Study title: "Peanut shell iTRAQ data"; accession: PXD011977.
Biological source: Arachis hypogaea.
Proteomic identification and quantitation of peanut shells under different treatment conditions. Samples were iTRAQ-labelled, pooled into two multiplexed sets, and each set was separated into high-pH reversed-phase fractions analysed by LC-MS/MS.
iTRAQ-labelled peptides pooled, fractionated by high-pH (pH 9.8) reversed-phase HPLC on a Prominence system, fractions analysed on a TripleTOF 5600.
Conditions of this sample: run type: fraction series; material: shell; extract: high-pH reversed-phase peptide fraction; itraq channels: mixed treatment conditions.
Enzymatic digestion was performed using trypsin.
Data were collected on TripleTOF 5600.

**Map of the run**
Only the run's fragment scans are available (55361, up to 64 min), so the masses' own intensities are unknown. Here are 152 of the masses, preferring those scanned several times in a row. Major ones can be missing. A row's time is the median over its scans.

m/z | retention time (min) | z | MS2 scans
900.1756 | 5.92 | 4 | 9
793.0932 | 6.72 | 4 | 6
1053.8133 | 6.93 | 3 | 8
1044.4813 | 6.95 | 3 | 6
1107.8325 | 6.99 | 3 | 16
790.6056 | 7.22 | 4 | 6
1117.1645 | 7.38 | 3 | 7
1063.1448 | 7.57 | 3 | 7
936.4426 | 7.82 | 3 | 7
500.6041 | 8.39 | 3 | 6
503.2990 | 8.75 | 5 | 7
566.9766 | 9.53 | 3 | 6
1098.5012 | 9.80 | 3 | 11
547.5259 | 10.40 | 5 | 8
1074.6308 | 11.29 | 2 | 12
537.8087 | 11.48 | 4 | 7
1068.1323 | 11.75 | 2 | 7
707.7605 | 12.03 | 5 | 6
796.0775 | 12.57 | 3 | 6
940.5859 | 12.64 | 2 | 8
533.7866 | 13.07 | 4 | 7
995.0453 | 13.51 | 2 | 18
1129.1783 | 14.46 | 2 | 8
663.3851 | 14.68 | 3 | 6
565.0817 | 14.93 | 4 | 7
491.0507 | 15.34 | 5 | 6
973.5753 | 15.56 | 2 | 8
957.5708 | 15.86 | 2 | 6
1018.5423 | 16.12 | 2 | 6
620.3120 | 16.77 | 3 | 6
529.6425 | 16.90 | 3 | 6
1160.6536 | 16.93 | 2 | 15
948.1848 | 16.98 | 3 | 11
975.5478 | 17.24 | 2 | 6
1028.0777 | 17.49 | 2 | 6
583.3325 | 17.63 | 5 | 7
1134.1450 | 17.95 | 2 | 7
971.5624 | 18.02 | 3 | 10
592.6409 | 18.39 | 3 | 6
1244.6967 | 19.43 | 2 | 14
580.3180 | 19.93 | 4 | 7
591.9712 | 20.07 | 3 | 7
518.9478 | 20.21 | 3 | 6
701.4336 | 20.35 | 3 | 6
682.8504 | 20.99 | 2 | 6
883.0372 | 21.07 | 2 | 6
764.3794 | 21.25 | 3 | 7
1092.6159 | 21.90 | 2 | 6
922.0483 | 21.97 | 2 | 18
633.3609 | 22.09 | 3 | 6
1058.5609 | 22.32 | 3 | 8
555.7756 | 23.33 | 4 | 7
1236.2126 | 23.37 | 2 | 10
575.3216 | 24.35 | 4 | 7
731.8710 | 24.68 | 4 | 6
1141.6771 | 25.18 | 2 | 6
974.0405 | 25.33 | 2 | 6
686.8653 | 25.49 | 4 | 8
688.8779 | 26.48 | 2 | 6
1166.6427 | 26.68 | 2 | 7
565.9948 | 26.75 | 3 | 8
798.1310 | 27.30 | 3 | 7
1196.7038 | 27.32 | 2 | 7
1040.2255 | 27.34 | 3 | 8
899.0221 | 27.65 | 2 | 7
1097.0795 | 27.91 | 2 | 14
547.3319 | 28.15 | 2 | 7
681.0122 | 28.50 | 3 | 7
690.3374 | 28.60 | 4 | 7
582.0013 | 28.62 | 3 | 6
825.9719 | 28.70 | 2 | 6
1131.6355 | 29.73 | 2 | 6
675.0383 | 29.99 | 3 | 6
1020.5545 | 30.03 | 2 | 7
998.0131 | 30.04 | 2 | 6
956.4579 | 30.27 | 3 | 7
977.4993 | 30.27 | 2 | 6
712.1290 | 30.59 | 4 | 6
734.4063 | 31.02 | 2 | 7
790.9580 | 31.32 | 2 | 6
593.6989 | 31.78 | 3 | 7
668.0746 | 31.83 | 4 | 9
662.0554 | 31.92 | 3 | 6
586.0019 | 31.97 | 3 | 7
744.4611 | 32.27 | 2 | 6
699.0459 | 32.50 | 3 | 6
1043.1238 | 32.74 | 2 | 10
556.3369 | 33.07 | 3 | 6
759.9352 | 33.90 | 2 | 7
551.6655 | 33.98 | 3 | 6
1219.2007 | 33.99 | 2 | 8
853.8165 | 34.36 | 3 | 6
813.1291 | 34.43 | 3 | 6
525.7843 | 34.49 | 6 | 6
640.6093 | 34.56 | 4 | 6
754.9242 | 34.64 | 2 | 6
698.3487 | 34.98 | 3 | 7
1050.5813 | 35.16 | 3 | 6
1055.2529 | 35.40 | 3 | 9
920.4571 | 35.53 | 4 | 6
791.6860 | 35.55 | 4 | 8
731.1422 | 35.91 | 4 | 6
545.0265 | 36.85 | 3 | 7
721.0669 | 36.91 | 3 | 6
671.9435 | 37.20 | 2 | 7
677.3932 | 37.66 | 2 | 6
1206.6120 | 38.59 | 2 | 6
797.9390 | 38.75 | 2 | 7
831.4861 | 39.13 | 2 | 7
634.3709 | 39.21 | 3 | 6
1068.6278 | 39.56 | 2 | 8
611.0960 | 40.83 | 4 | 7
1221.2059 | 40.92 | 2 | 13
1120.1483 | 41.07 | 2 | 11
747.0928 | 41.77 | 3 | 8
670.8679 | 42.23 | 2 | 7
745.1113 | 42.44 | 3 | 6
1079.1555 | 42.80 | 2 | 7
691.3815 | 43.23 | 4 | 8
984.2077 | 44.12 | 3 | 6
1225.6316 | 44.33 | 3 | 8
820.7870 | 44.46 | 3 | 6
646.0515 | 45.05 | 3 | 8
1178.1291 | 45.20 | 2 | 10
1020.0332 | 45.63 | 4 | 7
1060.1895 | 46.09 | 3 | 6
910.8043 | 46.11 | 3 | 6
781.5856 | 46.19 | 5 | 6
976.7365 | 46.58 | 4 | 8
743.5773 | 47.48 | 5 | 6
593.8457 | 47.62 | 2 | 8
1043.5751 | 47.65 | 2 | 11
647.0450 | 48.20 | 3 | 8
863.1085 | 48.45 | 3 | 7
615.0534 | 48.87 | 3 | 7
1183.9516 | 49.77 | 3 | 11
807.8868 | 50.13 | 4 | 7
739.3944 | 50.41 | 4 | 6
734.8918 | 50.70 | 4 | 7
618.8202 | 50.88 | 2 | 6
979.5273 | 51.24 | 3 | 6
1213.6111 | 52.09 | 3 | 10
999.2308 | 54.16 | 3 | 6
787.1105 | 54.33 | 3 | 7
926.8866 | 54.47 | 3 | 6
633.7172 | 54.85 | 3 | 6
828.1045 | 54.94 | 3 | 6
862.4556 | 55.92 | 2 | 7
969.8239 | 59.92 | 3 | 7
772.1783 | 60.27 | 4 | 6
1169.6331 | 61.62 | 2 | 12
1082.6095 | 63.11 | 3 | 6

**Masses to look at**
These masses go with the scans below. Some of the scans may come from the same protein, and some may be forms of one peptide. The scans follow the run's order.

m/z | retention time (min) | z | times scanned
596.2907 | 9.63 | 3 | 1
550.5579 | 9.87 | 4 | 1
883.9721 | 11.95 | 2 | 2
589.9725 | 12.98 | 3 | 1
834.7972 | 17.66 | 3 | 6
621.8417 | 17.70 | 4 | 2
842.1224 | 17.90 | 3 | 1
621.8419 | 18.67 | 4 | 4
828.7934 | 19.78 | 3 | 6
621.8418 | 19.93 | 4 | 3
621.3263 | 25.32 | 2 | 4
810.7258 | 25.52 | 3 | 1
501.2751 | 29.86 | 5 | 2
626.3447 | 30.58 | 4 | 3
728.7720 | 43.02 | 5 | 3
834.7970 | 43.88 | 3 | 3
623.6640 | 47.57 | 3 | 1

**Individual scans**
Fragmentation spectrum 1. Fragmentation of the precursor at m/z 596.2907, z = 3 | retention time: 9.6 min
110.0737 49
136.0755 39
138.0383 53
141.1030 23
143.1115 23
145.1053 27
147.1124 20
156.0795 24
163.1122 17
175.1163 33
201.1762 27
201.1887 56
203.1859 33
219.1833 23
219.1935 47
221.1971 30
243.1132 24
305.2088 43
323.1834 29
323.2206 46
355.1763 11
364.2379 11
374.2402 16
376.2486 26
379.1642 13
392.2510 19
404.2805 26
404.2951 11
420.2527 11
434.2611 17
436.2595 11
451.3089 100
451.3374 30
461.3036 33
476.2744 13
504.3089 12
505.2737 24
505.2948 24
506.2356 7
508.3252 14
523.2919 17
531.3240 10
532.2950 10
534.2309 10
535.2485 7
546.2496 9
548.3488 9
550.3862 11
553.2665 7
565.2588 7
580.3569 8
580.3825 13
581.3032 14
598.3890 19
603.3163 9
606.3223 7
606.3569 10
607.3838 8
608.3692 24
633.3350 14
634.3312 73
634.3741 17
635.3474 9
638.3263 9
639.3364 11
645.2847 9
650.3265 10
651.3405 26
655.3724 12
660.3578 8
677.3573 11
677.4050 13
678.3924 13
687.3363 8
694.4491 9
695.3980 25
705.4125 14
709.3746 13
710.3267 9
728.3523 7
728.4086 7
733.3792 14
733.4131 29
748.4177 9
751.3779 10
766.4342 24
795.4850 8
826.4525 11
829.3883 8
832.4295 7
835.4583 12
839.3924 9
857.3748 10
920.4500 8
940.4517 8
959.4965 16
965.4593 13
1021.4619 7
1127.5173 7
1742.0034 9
Ion assignments: 156.0795: y1 +H, 243.1132: y2 +S, 534.2309: y4 +YQ, 404.2805: b1 +[+304.2054]-V, 461.3036: b2 +G, 608.3692: b3 +F, 695.3980: b4 +S, 766.4342: b5 +A, 677.4050: b4-H2O, 748.4177: b5-H2O, 835.4583: b6-H2O, 580.3825: a3, 110.0737: imm H, 136.0755: imm Y
Match: [+304.2054]-VGFSASSGQQYQSH [firm]

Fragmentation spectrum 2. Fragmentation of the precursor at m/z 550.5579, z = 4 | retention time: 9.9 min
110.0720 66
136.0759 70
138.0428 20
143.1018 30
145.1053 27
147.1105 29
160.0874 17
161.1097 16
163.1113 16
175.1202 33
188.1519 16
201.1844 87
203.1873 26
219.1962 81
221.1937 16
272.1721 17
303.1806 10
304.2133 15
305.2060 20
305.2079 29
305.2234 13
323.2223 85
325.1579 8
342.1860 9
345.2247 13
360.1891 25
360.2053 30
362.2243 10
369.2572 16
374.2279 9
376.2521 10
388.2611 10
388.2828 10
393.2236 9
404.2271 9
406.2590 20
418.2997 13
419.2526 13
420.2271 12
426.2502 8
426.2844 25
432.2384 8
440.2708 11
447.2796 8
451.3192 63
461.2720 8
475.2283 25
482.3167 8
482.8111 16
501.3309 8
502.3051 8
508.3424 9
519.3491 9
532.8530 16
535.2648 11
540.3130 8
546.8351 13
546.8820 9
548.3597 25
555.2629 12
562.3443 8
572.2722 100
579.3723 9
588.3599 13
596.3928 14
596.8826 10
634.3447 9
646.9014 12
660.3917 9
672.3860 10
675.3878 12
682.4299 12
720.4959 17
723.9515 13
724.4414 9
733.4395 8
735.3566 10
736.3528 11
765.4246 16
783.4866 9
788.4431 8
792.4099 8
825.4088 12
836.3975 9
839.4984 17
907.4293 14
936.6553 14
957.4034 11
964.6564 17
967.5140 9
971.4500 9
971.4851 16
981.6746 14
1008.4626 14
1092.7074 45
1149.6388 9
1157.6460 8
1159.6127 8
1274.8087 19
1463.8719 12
Ion assignments: 175.1202: y1 +R, 303.1806: y2 +Q, 360.2053: y3 +G, 475.2283: y4 +D, 572.2722: y5 +P, 735.3566: y6 +Y, 836.3975: y7 +T, 907.4293: y8 +A, 1008.4626: y9 +T, 369.2572: b1 2+ +[+304.2054]-K[+304.2054], 426.2844: b2 2+ +N, 964.6564: b3 +L, 1092.7074: b4 +Q, 596.3928: b5 2+ +V, 646.9014: b6 2+ +T, 682.4299: b7 2+ +A, 555.2629: y5-NH3, 1274.8087: b6-H2O, 723.9515: b8-H2O 2+, 724.4414: b8-NH3 2+, 936.6553: a3, 136.0759: imm Y
Match: [+304.2054]-K[+304.2054]NLQVTATYPDGQR [firm]

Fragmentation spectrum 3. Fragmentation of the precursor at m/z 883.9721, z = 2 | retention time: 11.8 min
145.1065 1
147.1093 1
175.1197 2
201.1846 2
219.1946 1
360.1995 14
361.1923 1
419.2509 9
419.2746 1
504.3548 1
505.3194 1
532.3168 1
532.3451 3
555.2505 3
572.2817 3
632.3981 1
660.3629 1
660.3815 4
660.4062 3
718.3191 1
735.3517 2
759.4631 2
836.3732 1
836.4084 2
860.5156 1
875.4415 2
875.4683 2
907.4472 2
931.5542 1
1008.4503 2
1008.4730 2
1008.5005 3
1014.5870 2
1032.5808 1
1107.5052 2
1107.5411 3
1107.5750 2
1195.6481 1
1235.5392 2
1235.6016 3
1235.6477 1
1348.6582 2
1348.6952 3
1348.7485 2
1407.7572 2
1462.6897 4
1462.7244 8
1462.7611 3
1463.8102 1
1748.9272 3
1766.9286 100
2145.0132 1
Relative to scan 2, this peptide measures about 432.27 Da lighter. Recurring here: scan 2's y1, y3, y5, y6 and y9.
Ion assignments: 175.1197: y1 +R, 360.1995: y3 +GQ, 572.2817: y5 +PD, 735.3517: y6 +Y, 836.3732: y7 +T, 1008.4730: y9 +TA, 1107.5411: y10 +V, 1235.6016: y11 +Q, 1348.6952: y12 +L, 419.2509: b1 +[+304.2054]-N, 532.3451: b2 +L, 660.4062: b3 +Q, 759.4631: b4 +V, 860.5156: b5 +T, 931.5542: b6 +A, 1032.5808: b7 +T, 1195.6481: b8 +Y, 1407.7572: b10 +PD, 555.2505: y5-NH3, 718.3191: y6-NH3, 1014.5870: b7-H2O, 504.3548: a2, 632.3981: a3, 875.4683: parent-NH3 2+, 1766.9286: parent
Match: [+304.2054]-NLQVTATYPDGQR [firm]

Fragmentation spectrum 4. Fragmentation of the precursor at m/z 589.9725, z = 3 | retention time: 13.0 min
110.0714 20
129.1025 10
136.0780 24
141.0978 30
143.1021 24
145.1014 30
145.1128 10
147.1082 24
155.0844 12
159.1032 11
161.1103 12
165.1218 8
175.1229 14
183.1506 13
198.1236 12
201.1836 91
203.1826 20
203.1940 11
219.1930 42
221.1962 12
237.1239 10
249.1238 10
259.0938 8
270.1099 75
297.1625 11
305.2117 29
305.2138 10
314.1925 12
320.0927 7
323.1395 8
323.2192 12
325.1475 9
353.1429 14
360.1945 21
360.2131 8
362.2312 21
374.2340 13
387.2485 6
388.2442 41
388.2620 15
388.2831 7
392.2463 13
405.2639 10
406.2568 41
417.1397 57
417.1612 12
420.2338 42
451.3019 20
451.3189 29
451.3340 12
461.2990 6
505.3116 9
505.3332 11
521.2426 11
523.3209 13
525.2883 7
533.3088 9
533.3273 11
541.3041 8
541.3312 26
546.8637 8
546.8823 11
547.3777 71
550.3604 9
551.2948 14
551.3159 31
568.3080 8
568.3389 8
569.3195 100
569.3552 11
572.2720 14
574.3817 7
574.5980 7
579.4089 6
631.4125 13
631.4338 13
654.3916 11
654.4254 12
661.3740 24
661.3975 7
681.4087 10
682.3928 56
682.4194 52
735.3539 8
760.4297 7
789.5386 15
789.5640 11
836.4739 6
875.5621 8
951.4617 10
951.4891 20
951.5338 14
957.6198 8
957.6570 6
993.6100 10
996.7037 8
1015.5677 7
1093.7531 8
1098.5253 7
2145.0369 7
Against scan 3, the neutral mass is about 0.97 Da heavier. Recurring here: scan 3's y3 and y5. Shifted by that mass: that scan's b3 to 661.3740.
Ion assignments: 360.1945: y3 +GQR, 572.2720: y5 +PD, 420.2338: b1 +[+304.2054]-N[+0.9840], 661.3740: b3 +LQ, 1015.5677: b7-H2O, 305.2117: intact tag
Match: [+304.2054]-N[+0.9840]LQVTATYPDGQR [tentative]

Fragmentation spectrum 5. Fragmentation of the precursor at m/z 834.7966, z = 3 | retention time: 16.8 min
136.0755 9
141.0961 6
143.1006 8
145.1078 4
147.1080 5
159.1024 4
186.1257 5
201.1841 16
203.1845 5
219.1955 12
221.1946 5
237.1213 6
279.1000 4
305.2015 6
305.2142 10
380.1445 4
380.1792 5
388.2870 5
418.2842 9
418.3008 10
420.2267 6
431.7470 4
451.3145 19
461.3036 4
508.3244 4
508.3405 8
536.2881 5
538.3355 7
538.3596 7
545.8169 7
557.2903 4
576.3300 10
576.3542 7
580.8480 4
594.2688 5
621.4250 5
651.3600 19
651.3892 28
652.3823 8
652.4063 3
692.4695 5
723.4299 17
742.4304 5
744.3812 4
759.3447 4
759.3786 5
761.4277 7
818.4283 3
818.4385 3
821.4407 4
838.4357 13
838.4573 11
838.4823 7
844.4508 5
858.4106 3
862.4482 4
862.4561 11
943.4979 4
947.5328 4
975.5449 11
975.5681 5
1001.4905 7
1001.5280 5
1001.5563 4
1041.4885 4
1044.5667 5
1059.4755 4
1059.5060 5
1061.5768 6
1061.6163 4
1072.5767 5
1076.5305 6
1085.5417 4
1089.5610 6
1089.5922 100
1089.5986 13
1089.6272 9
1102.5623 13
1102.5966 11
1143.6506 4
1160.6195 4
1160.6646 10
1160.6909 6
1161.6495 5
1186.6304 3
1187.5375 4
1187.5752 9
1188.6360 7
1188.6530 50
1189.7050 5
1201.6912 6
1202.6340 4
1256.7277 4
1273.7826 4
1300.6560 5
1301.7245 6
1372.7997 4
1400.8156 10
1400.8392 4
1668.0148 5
Ion assignments: 451.3145: y1 +K[+304.2054], 538.3596: y2 +S, 652.3823: y3 +N, 723.4299: y4 +A, 838.4573: y5 +D, 1001.5280: y6 +Y, 1102.5623: y7 +T, 576.3300: b2 +[+304.2054]-RD, 761.4277: b4 +GQ, 862.4561: b5 +T, 975.5449: b6 +L, 1089.5986: b7 +N, 1188.6530: b8 +V, 1301.7245: b9 +L, 651.3892: b9 2+, 1400.8156: b10 +V, 821.4407: y5-NH3, 1085.5417: y7-NH3, 744.3812: b4-NH3, 844.4508: b5-H2O, 1072.5767: b7-NH3, 536.2881: b7-H2O 2+, 742.4304: b11-H2O 2+, 1160.6646: a8, 380.1445: int(TYD), 136.0755: imm Y, 305.2142: intact tag
Match: [+304.2054]-RDGQTLNVLVTYDANSK[+304.2054] [firm]

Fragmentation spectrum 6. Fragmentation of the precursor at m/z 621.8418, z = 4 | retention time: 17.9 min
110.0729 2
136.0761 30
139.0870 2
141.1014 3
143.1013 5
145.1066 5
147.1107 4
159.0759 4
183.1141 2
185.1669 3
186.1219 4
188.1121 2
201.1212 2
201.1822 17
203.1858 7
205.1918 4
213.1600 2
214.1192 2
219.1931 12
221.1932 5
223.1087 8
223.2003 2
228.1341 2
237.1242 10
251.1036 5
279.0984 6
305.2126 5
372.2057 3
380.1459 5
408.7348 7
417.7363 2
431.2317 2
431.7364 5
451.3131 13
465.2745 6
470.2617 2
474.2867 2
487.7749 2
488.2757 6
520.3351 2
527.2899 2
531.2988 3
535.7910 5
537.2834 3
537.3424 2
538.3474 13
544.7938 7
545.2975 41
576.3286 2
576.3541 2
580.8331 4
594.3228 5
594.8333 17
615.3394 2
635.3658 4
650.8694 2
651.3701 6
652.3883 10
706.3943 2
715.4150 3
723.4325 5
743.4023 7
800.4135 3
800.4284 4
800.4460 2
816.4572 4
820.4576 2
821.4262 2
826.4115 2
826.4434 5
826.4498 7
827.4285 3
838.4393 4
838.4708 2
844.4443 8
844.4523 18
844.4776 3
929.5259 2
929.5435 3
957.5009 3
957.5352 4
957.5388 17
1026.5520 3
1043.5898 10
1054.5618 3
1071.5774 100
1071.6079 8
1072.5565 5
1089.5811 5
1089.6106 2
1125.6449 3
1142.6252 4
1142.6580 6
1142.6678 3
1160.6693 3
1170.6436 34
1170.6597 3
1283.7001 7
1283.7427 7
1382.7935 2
Ion assignments: no assignments
Match: not identified

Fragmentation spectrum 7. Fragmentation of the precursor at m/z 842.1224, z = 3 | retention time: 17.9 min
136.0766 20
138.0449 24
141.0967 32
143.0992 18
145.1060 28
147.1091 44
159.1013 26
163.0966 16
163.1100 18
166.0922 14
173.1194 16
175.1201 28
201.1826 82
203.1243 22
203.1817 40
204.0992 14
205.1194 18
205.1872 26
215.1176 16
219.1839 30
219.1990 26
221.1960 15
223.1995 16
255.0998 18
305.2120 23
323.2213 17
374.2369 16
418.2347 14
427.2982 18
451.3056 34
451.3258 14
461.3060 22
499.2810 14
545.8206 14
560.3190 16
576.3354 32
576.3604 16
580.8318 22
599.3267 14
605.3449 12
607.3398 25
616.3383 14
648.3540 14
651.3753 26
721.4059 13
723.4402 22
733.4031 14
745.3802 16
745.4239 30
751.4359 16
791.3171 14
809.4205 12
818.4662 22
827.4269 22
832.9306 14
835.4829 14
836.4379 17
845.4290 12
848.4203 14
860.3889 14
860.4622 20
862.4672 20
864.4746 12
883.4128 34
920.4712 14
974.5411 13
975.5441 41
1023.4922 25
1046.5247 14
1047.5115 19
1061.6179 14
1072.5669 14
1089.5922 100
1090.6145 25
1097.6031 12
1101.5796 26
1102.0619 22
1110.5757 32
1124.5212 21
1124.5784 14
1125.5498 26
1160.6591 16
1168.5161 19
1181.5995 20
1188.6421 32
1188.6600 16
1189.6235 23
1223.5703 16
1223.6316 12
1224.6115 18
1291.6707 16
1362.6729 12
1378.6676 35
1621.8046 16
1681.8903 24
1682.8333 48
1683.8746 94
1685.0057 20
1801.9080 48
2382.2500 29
Against scan 5, this peptide measures about 21.98 Da heavier. Recurring here: that scan's b2, b5, b6, b7, b8, b9 2+, y1 and y4. Moved by the same mass: scan 5's y6 to 1023.4922.
Ion assignments: 451.3258: y1 +K[+304.2054], 723.4402: y4 +ANS, 1023.4922: y6 +YD[+21.9819], 1223.6316: y8 +VT, 461.3060: b1 +[+304.2054]-R, 576.3354: b2 +D, 862.4672: b5 +GQT, 975.5441: b6 +L, 1089.5922: b7 +N, 1188.6600: b8 +V, 651.3753: b9 2+ +L, 751.4359: b11 2+ +VT, 1801.9080: b13 +YD[+21.9819], 616.3383: b3-NH3, 845.4290: b5-NH3, 1072.5669: b7-NH3, 1160.6591: a8, 836.4379: parent-NH3 3+, 136.0766: imm Y, 305.2120: intact tag
Match: [+304.2054]-RDGQTLNVLVTYDANSK[+304.2054] plus a sodium ion in place of a proton (+21.982 Da), site not determined [good]

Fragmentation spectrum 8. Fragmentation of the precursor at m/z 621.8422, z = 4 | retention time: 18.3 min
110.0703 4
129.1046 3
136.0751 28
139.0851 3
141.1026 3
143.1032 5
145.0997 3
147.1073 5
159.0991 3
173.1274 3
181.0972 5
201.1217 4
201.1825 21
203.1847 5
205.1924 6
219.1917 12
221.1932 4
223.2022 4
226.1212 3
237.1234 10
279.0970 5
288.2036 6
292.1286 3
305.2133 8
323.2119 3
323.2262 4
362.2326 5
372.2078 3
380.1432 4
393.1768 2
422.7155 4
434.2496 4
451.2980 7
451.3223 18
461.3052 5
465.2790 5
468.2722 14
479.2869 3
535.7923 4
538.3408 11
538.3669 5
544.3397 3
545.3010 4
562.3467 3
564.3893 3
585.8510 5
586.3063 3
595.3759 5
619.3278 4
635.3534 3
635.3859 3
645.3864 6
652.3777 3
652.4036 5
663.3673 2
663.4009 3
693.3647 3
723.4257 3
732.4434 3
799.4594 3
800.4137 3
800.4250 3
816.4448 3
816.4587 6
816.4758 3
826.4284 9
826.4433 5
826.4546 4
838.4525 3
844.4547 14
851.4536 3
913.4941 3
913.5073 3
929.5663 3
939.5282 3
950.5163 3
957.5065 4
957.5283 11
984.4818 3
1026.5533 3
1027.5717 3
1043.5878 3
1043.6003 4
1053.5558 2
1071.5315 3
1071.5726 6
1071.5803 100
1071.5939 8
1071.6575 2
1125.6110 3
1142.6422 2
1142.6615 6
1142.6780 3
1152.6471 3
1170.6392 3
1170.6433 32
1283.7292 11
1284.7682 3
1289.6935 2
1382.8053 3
Compared with scan 5, the neutral mass is about 18.03 Da lighter. Shared peaks include scan 5's y1, y3, y4 and y5. Moved by the same mass: scan 5's b6 to 957.5283, b7 to 1071.5803, b8 to 1170.6433, b10 to 1382.8053.
Ion assignments: 451.3223: y1 +K[+304.2054], 538.3408: y2 +S, 652.3777: y3 +N, 723.4257: y4 +A, 838.4525: y5 +D, 461.3052: b1 +[+304.2054]-R, 372.2078: b4 2+ +D[-18.0106]GQ, 844.4547: b5 +T, 957.5283: b6 +L, 1071.5803: b7 +N, 1170.6433: b8 +V, 1283.7292: b9 +L, 1382.8053: b10 +V, 635.3534: y3-NH3, 984.4818: y6-NH3, 826.4433: b5-H2O, 939.5282: b6-H2O, 1053.5558: b7-H2O, 1152.6471: b8-H2O, 816.4587: a5, 1043.5878: a7, 173.1274: int(VT-CO), 201.1217: int(VT), 279.0970: int(YD), 380.1432: int(TYD), 136.0751: imm Y, 305.2133: intact tag
Match: [+304.2054]-RD[-18.0106]GQTLNVLVTYDANSK[+304.2054] [fair]; else [+304.2054]-RDGQT[-18.0106]LNVLVTYDANSK[+304.2054] [speculative]
Too few site-determining ions to place the modification firmly.

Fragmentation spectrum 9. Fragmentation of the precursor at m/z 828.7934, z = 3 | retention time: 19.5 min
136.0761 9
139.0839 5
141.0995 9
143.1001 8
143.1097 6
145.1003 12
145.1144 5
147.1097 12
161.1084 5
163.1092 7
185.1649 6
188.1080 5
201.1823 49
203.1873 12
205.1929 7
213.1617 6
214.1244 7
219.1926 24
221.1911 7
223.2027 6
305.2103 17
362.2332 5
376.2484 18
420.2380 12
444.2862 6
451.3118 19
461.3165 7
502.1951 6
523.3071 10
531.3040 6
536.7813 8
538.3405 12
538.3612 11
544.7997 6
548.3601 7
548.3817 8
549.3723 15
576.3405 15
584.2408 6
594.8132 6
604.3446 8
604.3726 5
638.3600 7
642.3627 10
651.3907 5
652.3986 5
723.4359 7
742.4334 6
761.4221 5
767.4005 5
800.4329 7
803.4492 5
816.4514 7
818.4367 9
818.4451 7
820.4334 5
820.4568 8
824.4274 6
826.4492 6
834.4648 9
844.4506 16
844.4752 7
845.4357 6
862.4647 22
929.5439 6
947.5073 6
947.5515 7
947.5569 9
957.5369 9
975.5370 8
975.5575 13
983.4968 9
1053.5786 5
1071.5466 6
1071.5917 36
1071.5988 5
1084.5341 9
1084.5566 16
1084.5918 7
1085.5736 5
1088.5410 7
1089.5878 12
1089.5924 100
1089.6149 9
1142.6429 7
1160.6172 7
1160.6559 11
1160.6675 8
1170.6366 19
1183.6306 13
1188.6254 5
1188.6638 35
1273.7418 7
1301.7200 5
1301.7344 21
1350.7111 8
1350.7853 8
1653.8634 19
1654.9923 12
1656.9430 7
Compared with scan 5, the neutral mass is about 18.01 Da lighter. Shared peaks include scan 5's b4, b5, b6, b7, b8, b9, y1 and y4. Moved by the same mass: scan 5's y5 to 820.4568, y6 to 983.4968, y7 to 1084.5566.
Ion assignments: 451.3118: y1 +K[+304.2054], 538.3405: y2 +S, 652.3986: y3 +N, 723.4359: y4 +A, 820.4568: y5 +D[-18.0106], 983.4968: y6 +Y, 1084.5566: y7 +T, 1183.6306: y8 +V, 461.3165: b1 +[+304.2054]-R, 576.3405: b2 +D, 761.4221: b4 +GQ, 862.4647: b5 +T, 975.5575: b6 +L, 1089.5924: b7 +N, 1188.6638: b8 +V, 1301.7344: b9 +L, 803.4492: y12-NH3 2+, 844.4506: b5-H2O, 845.4357: b5-NH3, 957.5369: b6-H2O, 1071.5917: b7-H2O, 536.7813: b7-NH3 2+, 1170.6366: b8-H2O, 642.3627: b9-H2O 2+, 742.4334: b11-H2O 2+, 947.5569: a6, 1160.6675: a8, 185.1649: int(VL-CO), 213.1617: int(VL), 136.0761: imm Y, 305.2103: intact tag
Match: [+304.2054]-RDGQTLNVLVTYD[-18.0106]ANSK[+304.2054] [fair]; else [+304.2054]-RDGQTLNVLVT[-18.0106]YDANSK[+304.2054] [speculative]
Too few site-determining ions to place the modification firmly.

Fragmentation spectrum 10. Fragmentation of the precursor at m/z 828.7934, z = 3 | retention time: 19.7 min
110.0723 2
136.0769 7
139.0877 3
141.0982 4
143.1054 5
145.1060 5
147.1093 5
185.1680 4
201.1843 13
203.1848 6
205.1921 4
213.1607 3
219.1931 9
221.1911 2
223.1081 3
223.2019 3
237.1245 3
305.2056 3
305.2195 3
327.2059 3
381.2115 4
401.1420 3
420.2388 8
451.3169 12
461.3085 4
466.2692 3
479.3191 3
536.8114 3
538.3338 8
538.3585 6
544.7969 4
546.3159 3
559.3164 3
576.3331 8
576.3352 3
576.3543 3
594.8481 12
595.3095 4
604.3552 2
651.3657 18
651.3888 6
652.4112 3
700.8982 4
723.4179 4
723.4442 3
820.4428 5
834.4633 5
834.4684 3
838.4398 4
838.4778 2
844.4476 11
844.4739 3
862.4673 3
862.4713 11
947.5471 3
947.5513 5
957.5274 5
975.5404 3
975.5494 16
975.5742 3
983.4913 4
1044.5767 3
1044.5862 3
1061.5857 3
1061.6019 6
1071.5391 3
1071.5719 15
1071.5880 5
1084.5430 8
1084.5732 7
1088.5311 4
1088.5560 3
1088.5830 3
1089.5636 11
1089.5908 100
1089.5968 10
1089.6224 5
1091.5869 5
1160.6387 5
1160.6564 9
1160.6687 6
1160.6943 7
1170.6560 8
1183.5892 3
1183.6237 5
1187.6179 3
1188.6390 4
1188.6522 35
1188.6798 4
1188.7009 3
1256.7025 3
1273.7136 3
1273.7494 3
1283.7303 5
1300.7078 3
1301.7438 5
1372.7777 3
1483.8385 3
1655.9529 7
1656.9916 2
Compared with scan 5, the neutral mass is about 18.01 Da lighter. The peaks in common include scan 5's b6, b7, b8, b9, b9 2+, y1, y2 and y4. Moved by the same mass: that scan's y5 to 820.4428, y7 to 1084.5430.
Ion assignments: 451.3169: y1 +K[+304.2054], 538.3585: y2 +S, 723.4179: y4 +AN, 820.4428: y5 +D[-18.0106], 983.4913: y6 +Y, 1084.5430: y7 +T, 1183.6237: y8 +V, 862.4713: y13 2+, 461.3085: b1 +[+304.2054]-R, 576.3352: b2 +D, 381.2115: b4 2+ +GQ, 862.4673: b5 +T, 975.5494: b6 +L, 1089.5968: b7 +N, 1188.6522: b8 +V, 1301.7438: b9 +L, 651.3888: b9 2+, 700.8982: b10 2+ +V, 559.3164: b2-NH3, 844.4476: b5-H2O, 957.5274: b6-H2O, 1071.5880: b7-H2O, 1170.6560: b8-H2O, 1283.7303: b9-H2O, 1483.8385: b11-H2O, 834.4684: a5, 947.5513: a6, 1160.6564: a8, 1273.7494: a9, 136.0769: imm Y
Match: [+304.2054]-RDGQTLNVLVTYD[-18.0106]ANSK[+304.2054] [fair]

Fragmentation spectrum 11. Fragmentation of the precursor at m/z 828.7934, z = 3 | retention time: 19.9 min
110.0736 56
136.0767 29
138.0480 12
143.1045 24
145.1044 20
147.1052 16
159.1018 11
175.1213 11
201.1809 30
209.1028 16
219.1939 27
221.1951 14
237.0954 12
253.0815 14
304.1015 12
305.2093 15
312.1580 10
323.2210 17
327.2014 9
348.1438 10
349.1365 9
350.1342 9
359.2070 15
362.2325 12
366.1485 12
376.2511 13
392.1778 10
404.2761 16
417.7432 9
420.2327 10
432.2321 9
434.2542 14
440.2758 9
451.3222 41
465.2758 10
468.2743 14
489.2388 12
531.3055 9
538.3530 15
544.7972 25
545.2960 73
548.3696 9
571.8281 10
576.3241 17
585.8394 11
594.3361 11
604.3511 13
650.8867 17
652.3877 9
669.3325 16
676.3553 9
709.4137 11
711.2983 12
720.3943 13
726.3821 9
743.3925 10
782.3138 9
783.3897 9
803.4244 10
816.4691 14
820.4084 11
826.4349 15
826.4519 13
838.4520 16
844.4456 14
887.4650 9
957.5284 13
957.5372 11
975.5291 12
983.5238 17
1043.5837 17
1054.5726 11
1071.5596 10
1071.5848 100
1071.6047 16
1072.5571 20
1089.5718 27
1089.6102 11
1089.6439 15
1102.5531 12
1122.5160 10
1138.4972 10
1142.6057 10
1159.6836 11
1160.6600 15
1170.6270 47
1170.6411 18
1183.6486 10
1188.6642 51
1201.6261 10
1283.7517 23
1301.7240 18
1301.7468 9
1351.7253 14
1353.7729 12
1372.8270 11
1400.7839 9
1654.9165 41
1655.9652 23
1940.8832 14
Ion assignments: no assignments
Match: not identified

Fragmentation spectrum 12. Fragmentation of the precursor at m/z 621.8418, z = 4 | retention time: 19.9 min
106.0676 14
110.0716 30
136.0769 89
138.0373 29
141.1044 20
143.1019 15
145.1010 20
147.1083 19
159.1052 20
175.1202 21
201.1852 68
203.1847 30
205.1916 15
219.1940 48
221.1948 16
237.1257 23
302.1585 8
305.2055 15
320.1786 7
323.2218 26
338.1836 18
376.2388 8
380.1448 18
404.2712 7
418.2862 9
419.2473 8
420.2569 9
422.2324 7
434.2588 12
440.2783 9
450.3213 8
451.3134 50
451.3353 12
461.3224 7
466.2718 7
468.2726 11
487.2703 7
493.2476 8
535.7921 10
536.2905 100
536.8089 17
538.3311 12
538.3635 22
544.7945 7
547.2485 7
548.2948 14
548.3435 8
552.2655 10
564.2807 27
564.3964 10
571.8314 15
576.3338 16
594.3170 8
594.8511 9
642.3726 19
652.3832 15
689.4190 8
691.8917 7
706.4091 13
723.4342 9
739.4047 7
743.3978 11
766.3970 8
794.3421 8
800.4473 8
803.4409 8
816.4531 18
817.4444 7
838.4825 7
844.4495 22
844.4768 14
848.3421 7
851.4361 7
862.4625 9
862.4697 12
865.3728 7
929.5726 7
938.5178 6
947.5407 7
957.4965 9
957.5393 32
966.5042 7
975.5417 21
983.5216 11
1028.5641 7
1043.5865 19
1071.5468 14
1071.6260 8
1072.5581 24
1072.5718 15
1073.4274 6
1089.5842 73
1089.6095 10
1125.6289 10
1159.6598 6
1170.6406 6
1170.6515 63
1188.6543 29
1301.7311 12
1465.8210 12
Ion assignments: no assignments
Match: unidentified

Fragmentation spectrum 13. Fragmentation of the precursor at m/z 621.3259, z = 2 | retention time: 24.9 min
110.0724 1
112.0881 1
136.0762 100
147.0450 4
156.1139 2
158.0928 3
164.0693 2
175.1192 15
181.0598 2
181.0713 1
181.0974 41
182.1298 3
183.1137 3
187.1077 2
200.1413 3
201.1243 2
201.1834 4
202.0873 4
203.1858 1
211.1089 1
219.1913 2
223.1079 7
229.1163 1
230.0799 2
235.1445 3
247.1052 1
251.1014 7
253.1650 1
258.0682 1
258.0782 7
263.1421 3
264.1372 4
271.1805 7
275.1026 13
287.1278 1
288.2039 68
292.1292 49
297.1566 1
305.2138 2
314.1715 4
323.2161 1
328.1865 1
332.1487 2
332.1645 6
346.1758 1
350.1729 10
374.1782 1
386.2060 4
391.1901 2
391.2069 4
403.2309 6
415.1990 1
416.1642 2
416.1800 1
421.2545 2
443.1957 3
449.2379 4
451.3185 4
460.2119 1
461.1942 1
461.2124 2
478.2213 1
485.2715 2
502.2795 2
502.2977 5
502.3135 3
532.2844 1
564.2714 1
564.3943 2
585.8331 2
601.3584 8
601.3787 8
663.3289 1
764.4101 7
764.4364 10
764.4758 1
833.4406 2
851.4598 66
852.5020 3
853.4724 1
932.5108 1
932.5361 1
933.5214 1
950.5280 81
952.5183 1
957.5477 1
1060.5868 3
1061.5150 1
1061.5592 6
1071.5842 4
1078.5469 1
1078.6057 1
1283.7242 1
Ion assignments: 175.1192: y1 +R, 288.2039: y2 +L, 403.2309: y3 +D, 502.2977: y4 +V, 601.3584: y5 +V, 764.4364: y6 +Y, 851.4598: y7 +S, 950.5280: y8 +V, 1078.6057: y9 +Q, 292.1292: b2 +YQ, 391.1901: b3 +V, 478.2213: b4 +S, 158.0928: y1-NH3, 271.1805: y2-NH3, 386.2060: y3-NH3, 485.2715: y4-NH3, 833.4406: y7-H2O, 932.5108: y8-H2O, 933.5214: y8-NH3, 1060.5868: y9-H2O, 1061.5592: y9-NH3, 275.1026: b2-NH3, 374.1782: b3-NH3, 460.2119: b4-H2O, 461.1942: b4-NH3, 264.1372: a2, 187.1077: int(VS), 201.1243: int(DL-CO), 223.1079: int(SY-CO), 229.1163: int(DL), 251.1014: int(SY), 314.1715: int(VVD), 328.1865: int(VDL), 350.1729: int(VSY), 449.2379: int(VSYV), 112.0881: imm R-NH3, 136.0762: imm Y
Match: YQVSYVVDLR [firm]

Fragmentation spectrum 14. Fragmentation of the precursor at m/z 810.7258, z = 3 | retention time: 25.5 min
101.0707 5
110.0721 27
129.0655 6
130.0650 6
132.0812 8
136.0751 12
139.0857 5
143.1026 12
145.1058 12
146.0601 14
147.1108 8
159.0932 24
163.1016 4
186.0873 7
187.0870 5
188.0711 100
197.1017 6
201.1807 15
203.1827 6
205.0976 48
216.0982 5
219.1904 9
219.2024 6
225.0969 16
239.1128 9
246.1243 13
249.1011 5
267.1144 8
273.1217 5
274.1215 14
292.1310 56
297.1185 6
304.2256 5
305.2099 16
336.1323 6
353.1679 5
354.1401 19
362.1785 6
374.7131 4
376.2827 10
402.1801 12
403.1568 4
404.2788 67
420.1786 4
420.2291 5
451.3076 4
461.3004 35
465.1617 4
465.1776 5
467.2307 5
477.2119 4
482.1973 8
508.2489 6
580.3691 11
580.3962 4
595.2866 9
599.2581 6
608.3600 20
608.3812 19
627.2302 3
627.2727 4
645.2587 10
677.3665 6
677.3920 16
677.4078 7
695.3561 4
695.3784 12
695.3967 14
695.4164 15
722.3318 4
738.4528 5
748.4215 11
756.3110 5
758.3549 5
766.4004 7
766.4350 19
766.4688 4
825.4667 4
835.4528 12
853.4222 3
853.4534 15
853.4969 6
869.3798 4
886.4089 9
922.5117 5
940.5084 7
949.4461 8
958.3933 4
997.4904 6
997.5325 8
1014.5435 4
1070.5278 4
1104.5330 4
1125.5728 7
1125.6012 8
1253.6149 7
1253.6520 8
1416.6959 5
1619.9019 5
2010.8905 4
Relative to scan 1, this peptide measures about 643.31 Da heavier. Recurring here: scan 1's b1, b2, b3, b4 and b5. Shifted by that mass: that scan's y2 to 886.4089 (y7 here).
Ion assignments: 205.0976: y1 +W, 292.1310: y2 +S, 886.4089: y7, 404.2788: b1 +[+304.2054]-V, 461.3004: b2 +G, 608.3812: b3 +F, 695.3967: b4 +S, 766.4350: b5 +A, 940.5084: b7 +SS, 997.5325: b8 +G, 1125.5728: b9 +Q, 1253.6520: b10 +Q, 1416.6959: b11 +Y, 949.4461: b15 2+, 187.0870: y1-H2O, 274.1215: y2-H2O, 402.1801: y3-H2O, 403.1568: y3-NH3, 869.3798: y7-NH3, 677.3920: b4-H2O, 748.4215: b5-H2O, 835.4528: b6-H2O, 922.5117: b7-H2O, 997.4904: b16-NH3 2+, 1104.5330: b18-H2O 2+, 376.2827: a1, 580.3691: a3, 186.0873: int(GQ), 197.1017: int(SH-CO), 216.0982: int(QS), 225.0969: int(SH), 336.1323: int(SHE-H2O), 354.1401: int(SHE), 477.2119: int(GQQY), 482.1973: int(QSHE), 508.2489: int(HELQ), 101.0707: imm Q, 110.0721: imm H, 136.0751: imm Y, 159.0932: imm W, 305.2099: intact tag
Match: [+304.2054]-VGFSASSGQQYQSHELQSW [firm]

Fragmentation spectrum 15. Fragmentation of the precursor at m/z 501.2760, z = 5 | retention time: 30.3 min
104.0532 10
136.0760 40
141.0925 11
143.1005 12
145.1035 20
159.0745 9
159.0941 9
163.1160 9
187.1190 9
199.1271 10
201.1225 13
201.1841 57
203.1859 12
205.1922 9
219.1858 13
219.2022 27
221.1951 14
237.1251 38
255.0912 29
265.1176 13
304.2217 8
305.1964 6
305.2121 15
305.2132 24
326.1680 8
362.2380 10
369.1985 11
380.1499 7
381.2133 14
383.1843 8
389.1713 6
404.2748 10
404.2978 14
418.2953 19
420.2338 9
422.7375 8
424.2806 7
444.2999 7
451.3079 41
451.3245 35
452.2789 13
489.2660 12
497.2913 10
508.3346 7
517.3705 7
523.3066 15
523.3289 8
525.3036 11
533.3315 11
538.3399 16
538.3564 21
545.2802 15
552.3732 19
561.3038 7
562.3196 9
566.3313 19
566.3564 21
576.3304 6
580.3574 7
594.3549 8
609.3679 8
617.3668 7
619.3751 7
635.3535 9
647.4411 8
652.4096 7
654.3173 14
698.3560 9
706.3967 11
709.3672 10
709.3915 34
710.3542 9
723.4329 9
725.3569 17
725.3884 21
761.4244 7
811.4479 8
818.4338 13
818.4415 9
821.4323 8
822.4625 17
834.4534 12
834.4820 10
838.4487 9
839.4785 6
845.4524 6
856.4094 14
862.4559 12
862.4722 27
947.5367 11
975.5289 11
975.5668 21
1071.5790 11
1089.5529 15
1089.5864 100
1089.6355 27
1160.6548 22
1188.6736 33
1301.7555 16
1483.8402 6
The same neutral mass as scan 5, at another charge, but 13 min later. The peaks in common include scan 5's b5, b6, b7, b8, y1, y2, y4 and y5.
Ion assignments: 451.3245: y1 +K[+304.2054], 538.3564: y2 +S, 723.4329: y4 +AN, 838.4487: y5 +D, 576.3304: b2 +[+304.2054]-RD, 761.4244: b4 +GQ, 381.2133: b4 2+, 862.4722: b5 +T, 975.5668: b6 +L, 1089.5864: b7 +N, 1188.6736: b8 +V, 1301.7555: b9 +L, 706.3967: y4-NH3, 821.4323: y5-NH3, 845.4524: b5-NH3, 422.7375: b5-H2O 2+, 1071.5790: b7-H2O, 1483.8402: b11-H2O, 834.4820: a5, 380.1499: int(TYD), 136.0760: imm Y, 305.2132: intact tag
Match: [+304.2054]-RDGQTLNVLVTYDANSK[+304.2054] [firm]

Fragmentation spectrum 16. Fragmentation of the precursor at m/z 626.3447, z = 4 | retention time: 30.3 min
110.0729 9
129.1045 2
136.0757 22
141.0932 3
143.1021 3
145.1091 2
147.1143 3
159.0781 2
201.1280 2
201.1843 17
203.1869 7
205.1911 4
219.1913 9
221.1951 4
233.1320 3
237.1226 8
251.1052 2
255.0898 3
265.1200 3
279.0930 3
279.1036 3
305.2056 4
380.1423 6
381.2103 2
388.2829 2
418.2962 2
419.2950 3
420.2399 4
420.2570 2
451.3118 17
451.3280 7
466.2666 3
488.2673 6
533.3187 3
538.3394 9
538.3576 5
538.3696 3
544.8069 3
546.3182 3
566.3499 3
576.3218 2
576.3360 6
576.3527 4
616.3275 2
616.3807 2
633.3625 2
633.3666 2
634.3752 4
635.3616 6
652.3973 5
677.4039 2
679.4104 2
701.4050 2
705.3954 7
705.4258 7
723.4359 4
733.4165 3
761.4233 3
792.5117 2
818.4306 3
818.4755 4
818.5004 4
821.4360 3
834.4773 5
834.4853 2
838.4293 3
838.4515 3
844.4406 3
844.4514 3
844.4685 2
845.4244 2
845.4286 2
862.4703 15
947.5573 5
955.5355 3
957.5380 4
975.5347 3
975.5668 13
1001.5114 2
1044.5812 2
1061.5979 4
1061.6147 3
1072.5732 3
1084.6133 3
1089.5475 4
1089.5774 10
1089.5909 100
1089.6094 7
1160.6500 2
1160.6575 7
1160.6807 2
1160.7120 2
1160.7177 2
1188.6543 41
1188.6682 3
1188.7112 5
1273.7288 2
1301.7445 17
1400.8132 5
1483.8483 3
The same neutral mass as scan 15, in a different charge state and at about the same time. The peaks in common include that scan's b5, b6, b7, b8, b9, y2, y4 and y5.
Ion assignments: 451.3118: y1 +K[+304.2054], 538.3576: y2 +S, 652.3973: y3 +N, 723.4359: y4 +A, 838.4515: y5 +D, 1001.5114: y6 +Y, 576.3360: b2 +[+304.2054]-RD, 633.3625: b3 +G, 761.4233: b4 +Q, 381.2103: b4 2+, 862.4703: b5 +T, 975.5668: b6 +L, 1089.5909: b7 +N, 1188.6682: b8 +V, 1301.7445: b9 +L, 1400.8132: b10 +V, 634.3752: y3-H2O, 635.3616: y3-NH3, 705.4258: y4-H2O, 821.4360: y5-NH3, 616.3275: b3-NH3, 844.4514: b5-H2O, 845.4286: b5-NH3, 957.5380: b6-H2O, 1072.5732: b7-NH3, 1483.8483: b11-H2O, 834.4773: a5, 947.5573: a6, 1061.5979: a7, 237.1226: int(TY-CO), 265.1200: int(TY), 380.1423: int(TYD), 136.0757: imm Y
Match: [+304.2054]-RDGQTLNVLVTYDANSK[+304.2054] [firm]

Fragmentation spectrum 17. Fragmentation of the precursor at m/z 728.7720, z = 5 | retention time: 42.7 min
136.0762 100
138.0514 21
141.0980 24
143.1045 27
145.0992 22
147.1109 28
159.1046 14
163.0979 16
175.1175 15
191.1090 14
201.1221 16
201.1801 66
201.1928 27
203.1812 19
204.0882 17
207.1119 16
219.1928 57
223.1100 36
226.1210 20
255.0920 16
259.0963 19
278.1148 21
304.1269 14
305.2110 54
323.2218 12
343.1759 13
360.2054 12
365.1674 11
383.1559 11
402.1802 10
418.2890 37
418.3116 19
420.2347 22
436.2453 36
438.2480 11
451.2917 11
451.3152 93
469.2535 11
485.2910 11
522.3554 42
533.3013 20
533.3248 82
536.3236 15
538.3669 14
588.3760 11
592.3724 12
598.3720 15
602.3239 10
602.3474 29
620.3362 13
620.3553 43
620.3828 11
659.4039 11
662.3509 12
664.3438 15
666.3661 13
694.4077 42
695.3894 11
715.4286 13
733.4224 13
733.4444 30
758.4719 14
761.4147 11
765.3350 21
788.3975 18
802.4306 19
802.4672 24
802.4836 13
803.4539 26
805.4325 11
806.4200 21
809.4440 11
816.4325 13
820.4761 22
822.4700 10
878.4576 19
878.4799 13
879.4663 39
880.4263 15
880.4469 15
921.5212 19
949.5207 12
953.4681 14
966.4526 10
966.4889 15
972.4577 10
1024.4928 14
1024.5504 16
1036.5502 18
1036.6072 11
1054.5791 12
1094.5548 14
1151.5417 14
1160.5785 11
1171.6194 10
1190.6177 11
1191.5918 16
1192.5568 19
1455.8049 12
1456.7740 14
Ion assignments: 451.3152: y1 +K[+304.2054], 522.3554: y2 +A, 694.4077: y4 +GD, 822.4700: y5 +Q, 1024.5504: y15 2+, 418.2890: b1 +[+304.2054]-L, 533.3248: b2 +D, 620.3553: b3 +S, 733.4444: b4 +L, 820.4761: b5 +S, 1054.5791: b7 +FS, 805.4325: y5-NH3, 602.3474: b3-H2O, 715.4286: b4-H2O, 802.4672: b5-H2O, 949.5207: b6-H2O, 1036.5502: b7-H2O, 592.3724: a3, 136.0762: imm Y
Match: [+304.2054]-LDSLSFSYNNFEQDDERNLILQGDAK[+304.2054] [good]

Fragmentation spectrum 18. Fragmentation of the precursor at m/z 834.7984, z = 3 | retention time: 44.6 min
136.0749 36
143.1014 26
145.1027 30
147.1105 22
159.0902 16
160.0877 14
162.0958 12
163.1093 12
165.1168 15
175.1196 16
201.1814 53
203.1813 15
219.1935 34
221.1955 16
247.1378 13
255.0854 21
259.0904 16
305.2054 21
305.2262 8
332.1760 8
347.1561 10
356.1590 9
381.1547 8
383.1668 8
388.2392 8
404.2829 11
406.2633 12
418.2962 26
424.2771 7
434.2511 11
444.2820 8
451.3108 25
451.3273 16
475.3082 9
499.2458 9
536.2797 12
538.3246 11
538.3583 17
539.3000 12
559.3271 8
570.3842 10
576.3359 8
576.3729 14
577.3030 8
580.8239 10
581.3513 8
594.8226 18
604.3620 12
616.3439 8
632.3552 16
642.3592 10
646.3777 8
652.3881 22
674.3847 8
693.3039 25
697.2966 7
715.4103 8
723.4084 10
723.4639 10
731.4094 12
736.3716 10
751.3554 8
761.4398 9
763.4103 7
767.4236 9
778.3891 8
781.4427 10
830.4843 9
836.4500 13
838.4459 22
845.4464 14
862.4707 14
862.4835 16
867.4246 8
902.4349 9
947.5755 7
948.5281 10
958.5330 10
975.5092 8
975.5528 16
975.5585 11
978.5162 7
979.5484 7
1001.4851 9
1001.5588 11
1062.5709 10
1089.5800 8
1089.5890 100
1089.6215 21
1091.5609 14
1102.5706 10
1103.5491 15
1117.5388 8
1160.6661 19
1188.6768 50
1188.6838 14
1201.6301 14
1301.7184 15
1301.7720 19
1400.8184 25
Same precursor as scan 5, but 28 min later. Recurring here: that scan's b7, b8, b10, y1, y2, y3, y5 and y7.
Ion assignments: 451.3108: y1 +K[+304.2054], 538.3583: y2 +S, 652.3881: y3 +N, 838.4459: y5 +DA, 1102.5706: y7 +TY, 1201.6301: y8 +V, 576.3359: b2 +[+304.2054]-RD, 862.4707: b5 +GQT, 975.5528: b6 +L, 1089.5890: b7 +N, 1188.6768: b8 +V, 1301.7720: b9 +L, 1400.8184: b10 +V, 862.4835: y13-H2O 2+, 616.3439: b3-NH3, 845.4464: b5-NH3, 958.5330: b6-NH3, 1160.6661: a8, 136.0749: imm Y
Match: [+304.2054]-RDGQTLNVLVTYDANSK[+304.2054] [firm]

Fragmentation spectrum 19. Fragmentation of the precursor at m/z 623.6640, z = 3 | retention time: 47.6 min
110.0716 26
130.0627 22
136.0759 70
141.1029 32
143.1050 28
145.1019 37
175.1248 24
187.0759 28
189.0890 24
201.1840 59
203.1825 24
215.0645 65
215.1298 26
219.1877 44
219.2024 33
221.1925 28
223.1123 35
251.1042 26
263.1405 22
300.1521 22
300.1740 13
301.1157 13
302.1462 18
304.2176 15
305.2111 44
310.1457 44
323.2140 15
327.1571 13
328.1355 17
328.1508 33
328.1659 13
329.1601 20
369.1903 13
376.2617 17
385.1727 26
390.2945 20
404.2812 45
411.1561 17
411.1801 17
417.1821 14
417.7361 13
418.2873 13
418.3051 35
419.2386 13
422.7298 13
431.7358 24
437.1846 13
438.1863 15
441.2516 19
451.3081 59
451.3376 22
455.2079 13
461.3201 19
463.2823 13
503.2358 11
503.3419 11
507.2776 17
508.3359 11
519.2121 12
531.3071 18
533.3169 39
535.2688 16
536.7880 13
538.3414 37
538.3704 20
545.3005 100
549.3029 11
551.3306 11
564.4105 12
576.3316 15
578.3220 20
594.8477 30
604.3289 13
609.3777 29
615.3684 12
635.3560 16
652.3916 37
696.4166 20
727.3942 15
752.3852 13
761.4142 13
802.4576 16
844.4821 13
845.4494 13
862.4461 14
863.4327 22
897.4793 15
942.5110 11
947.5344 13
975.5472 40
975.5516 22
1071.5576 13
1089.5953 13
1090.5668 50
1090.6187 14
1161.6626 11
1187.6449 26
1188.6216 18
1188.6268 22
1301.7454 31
Compared with scan 15, the neutral mass is about 633.37 Da lighter. Shared peaks include that scan's b2, b4, b6, b7 and b9.
Ion assignments: 461.3201: b1 +[+304.2054]-R, 576.3316: b2 +D, 761.4142: b4 +GQ, 431.7358: b5 2+ +T, 975.5516: b6 +L, 1089.5953: b7 +N, 545.3005: b7 2+, 1301.7454: b9 +VL, 1090.5668: y10-H2O, 845.4494: b5-NH3, 422.7298: b5-H2O 2+, 536.7880: b7-NH3 2+, 136.0759: imm Y, 305.2111: intact tag
Match: [+304.2054]-RDGQTLNVLVTYDA [good]

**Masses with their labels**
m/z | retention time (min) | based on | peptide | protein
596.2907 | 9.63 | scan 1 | [+304.2054]-VGFSASSGQQYQSH | Legume lectin domain-containing protein (A0A445BCR7)
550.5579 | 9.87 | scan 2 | [+304.2054]-K[+304.2054]NLQVTATYPDGQR | Legume lectin domain-containing protein (A0A445BCR7)
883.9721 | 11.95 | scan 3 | [+304.2054]-NLQVTATYPDGQR | Legume lectin domain-containing protein (A0A445BCR7)
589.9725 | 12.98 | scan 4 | [+304.2054]-N[+0.9840]LQVTATYPDGQR (uncertain) | Legume lectin domain-containing protein (A0A445BCR7), if the peptide is right
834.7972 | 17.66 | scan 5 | [+304.2054]-RDGQTLNVLVTYDANSK[+304.2054] | Legume lectin domain-containing protein (A0A445BCR7)
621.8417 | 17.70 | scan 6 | unlabelled | -
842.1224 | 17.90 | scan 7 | [+304.2054]-RDGQTLNVLVTYDANSK[+304.2054], carrying a sodium ion in place of a proton (+21.982 Da) at an undetermined site | Legume lectin domain-containing protein (A0A445BCR7)
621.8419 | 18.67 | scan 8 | [+304.2054]-RD[-18.0106]GQTLNVLVTYDANSK[+304.2054] (site uncertain) | Legume lectin domain-containing protein (A0A445BCR7)
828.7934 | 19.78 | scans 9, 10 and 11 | [+304.2054]-RDGQTLNVLVTYD[-18.0106]ANSK[+304.2054] (uncertain) | Legume lectin domain-containing protein (A0A445BCR7), if the peptide is right
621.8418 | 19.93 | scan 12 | unlabelled | -
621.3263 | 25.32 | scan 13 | YQVSYVVDLR | Legume lectin domain-containing protein (A0A445BCR7)
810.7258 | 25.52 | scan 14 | [+304.2054]-VGFSASSGQQYQSHELQSW | Legume lectin domain-containing protein (A0A445BCR7)
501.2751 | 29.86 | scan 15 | [+304.2054]-RDGQTLNVLVTYDANSK[+304.2054] | Legume lectin domain-containing protein (A0A445BCR7)
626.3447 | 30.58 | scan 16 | [+304.2054]-RDGQTLNVLVTYDANSK[+304.2054] | Legume lectin domain-containing protein (A0A445BCR7)
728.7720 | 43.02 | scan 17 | [+304.2054]-LDSLSFSYNNFEQDDERNLILQGDAK[+304.2054] | Legume lectin domain-containing protein (A0A445BCR7)
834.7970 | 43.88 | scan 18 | [+304.2054]-RDGQTLNVLVTYDANSK[+304.2054] | Legume lectin domain-containing protein (A0A445BCR7)
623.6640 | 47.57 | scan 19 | [+304.2054]-RDGQTLNVLVTYDA | Legume lectin domain-containing protein (A0A445BCR7)

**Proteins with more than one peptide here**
- Scans 1, 2, 3, 5, 7, 8, 9, 13, 14, 15, 16, 17, 18 and 19: 8 peptides of Legume lectin domain-containing protein (Ahy_A09g041438, A0A445BCR7). These scans cover residues 28-53, 194-233 and 242-260 of its 281 residues. Scans 4 and 10 may belong here too.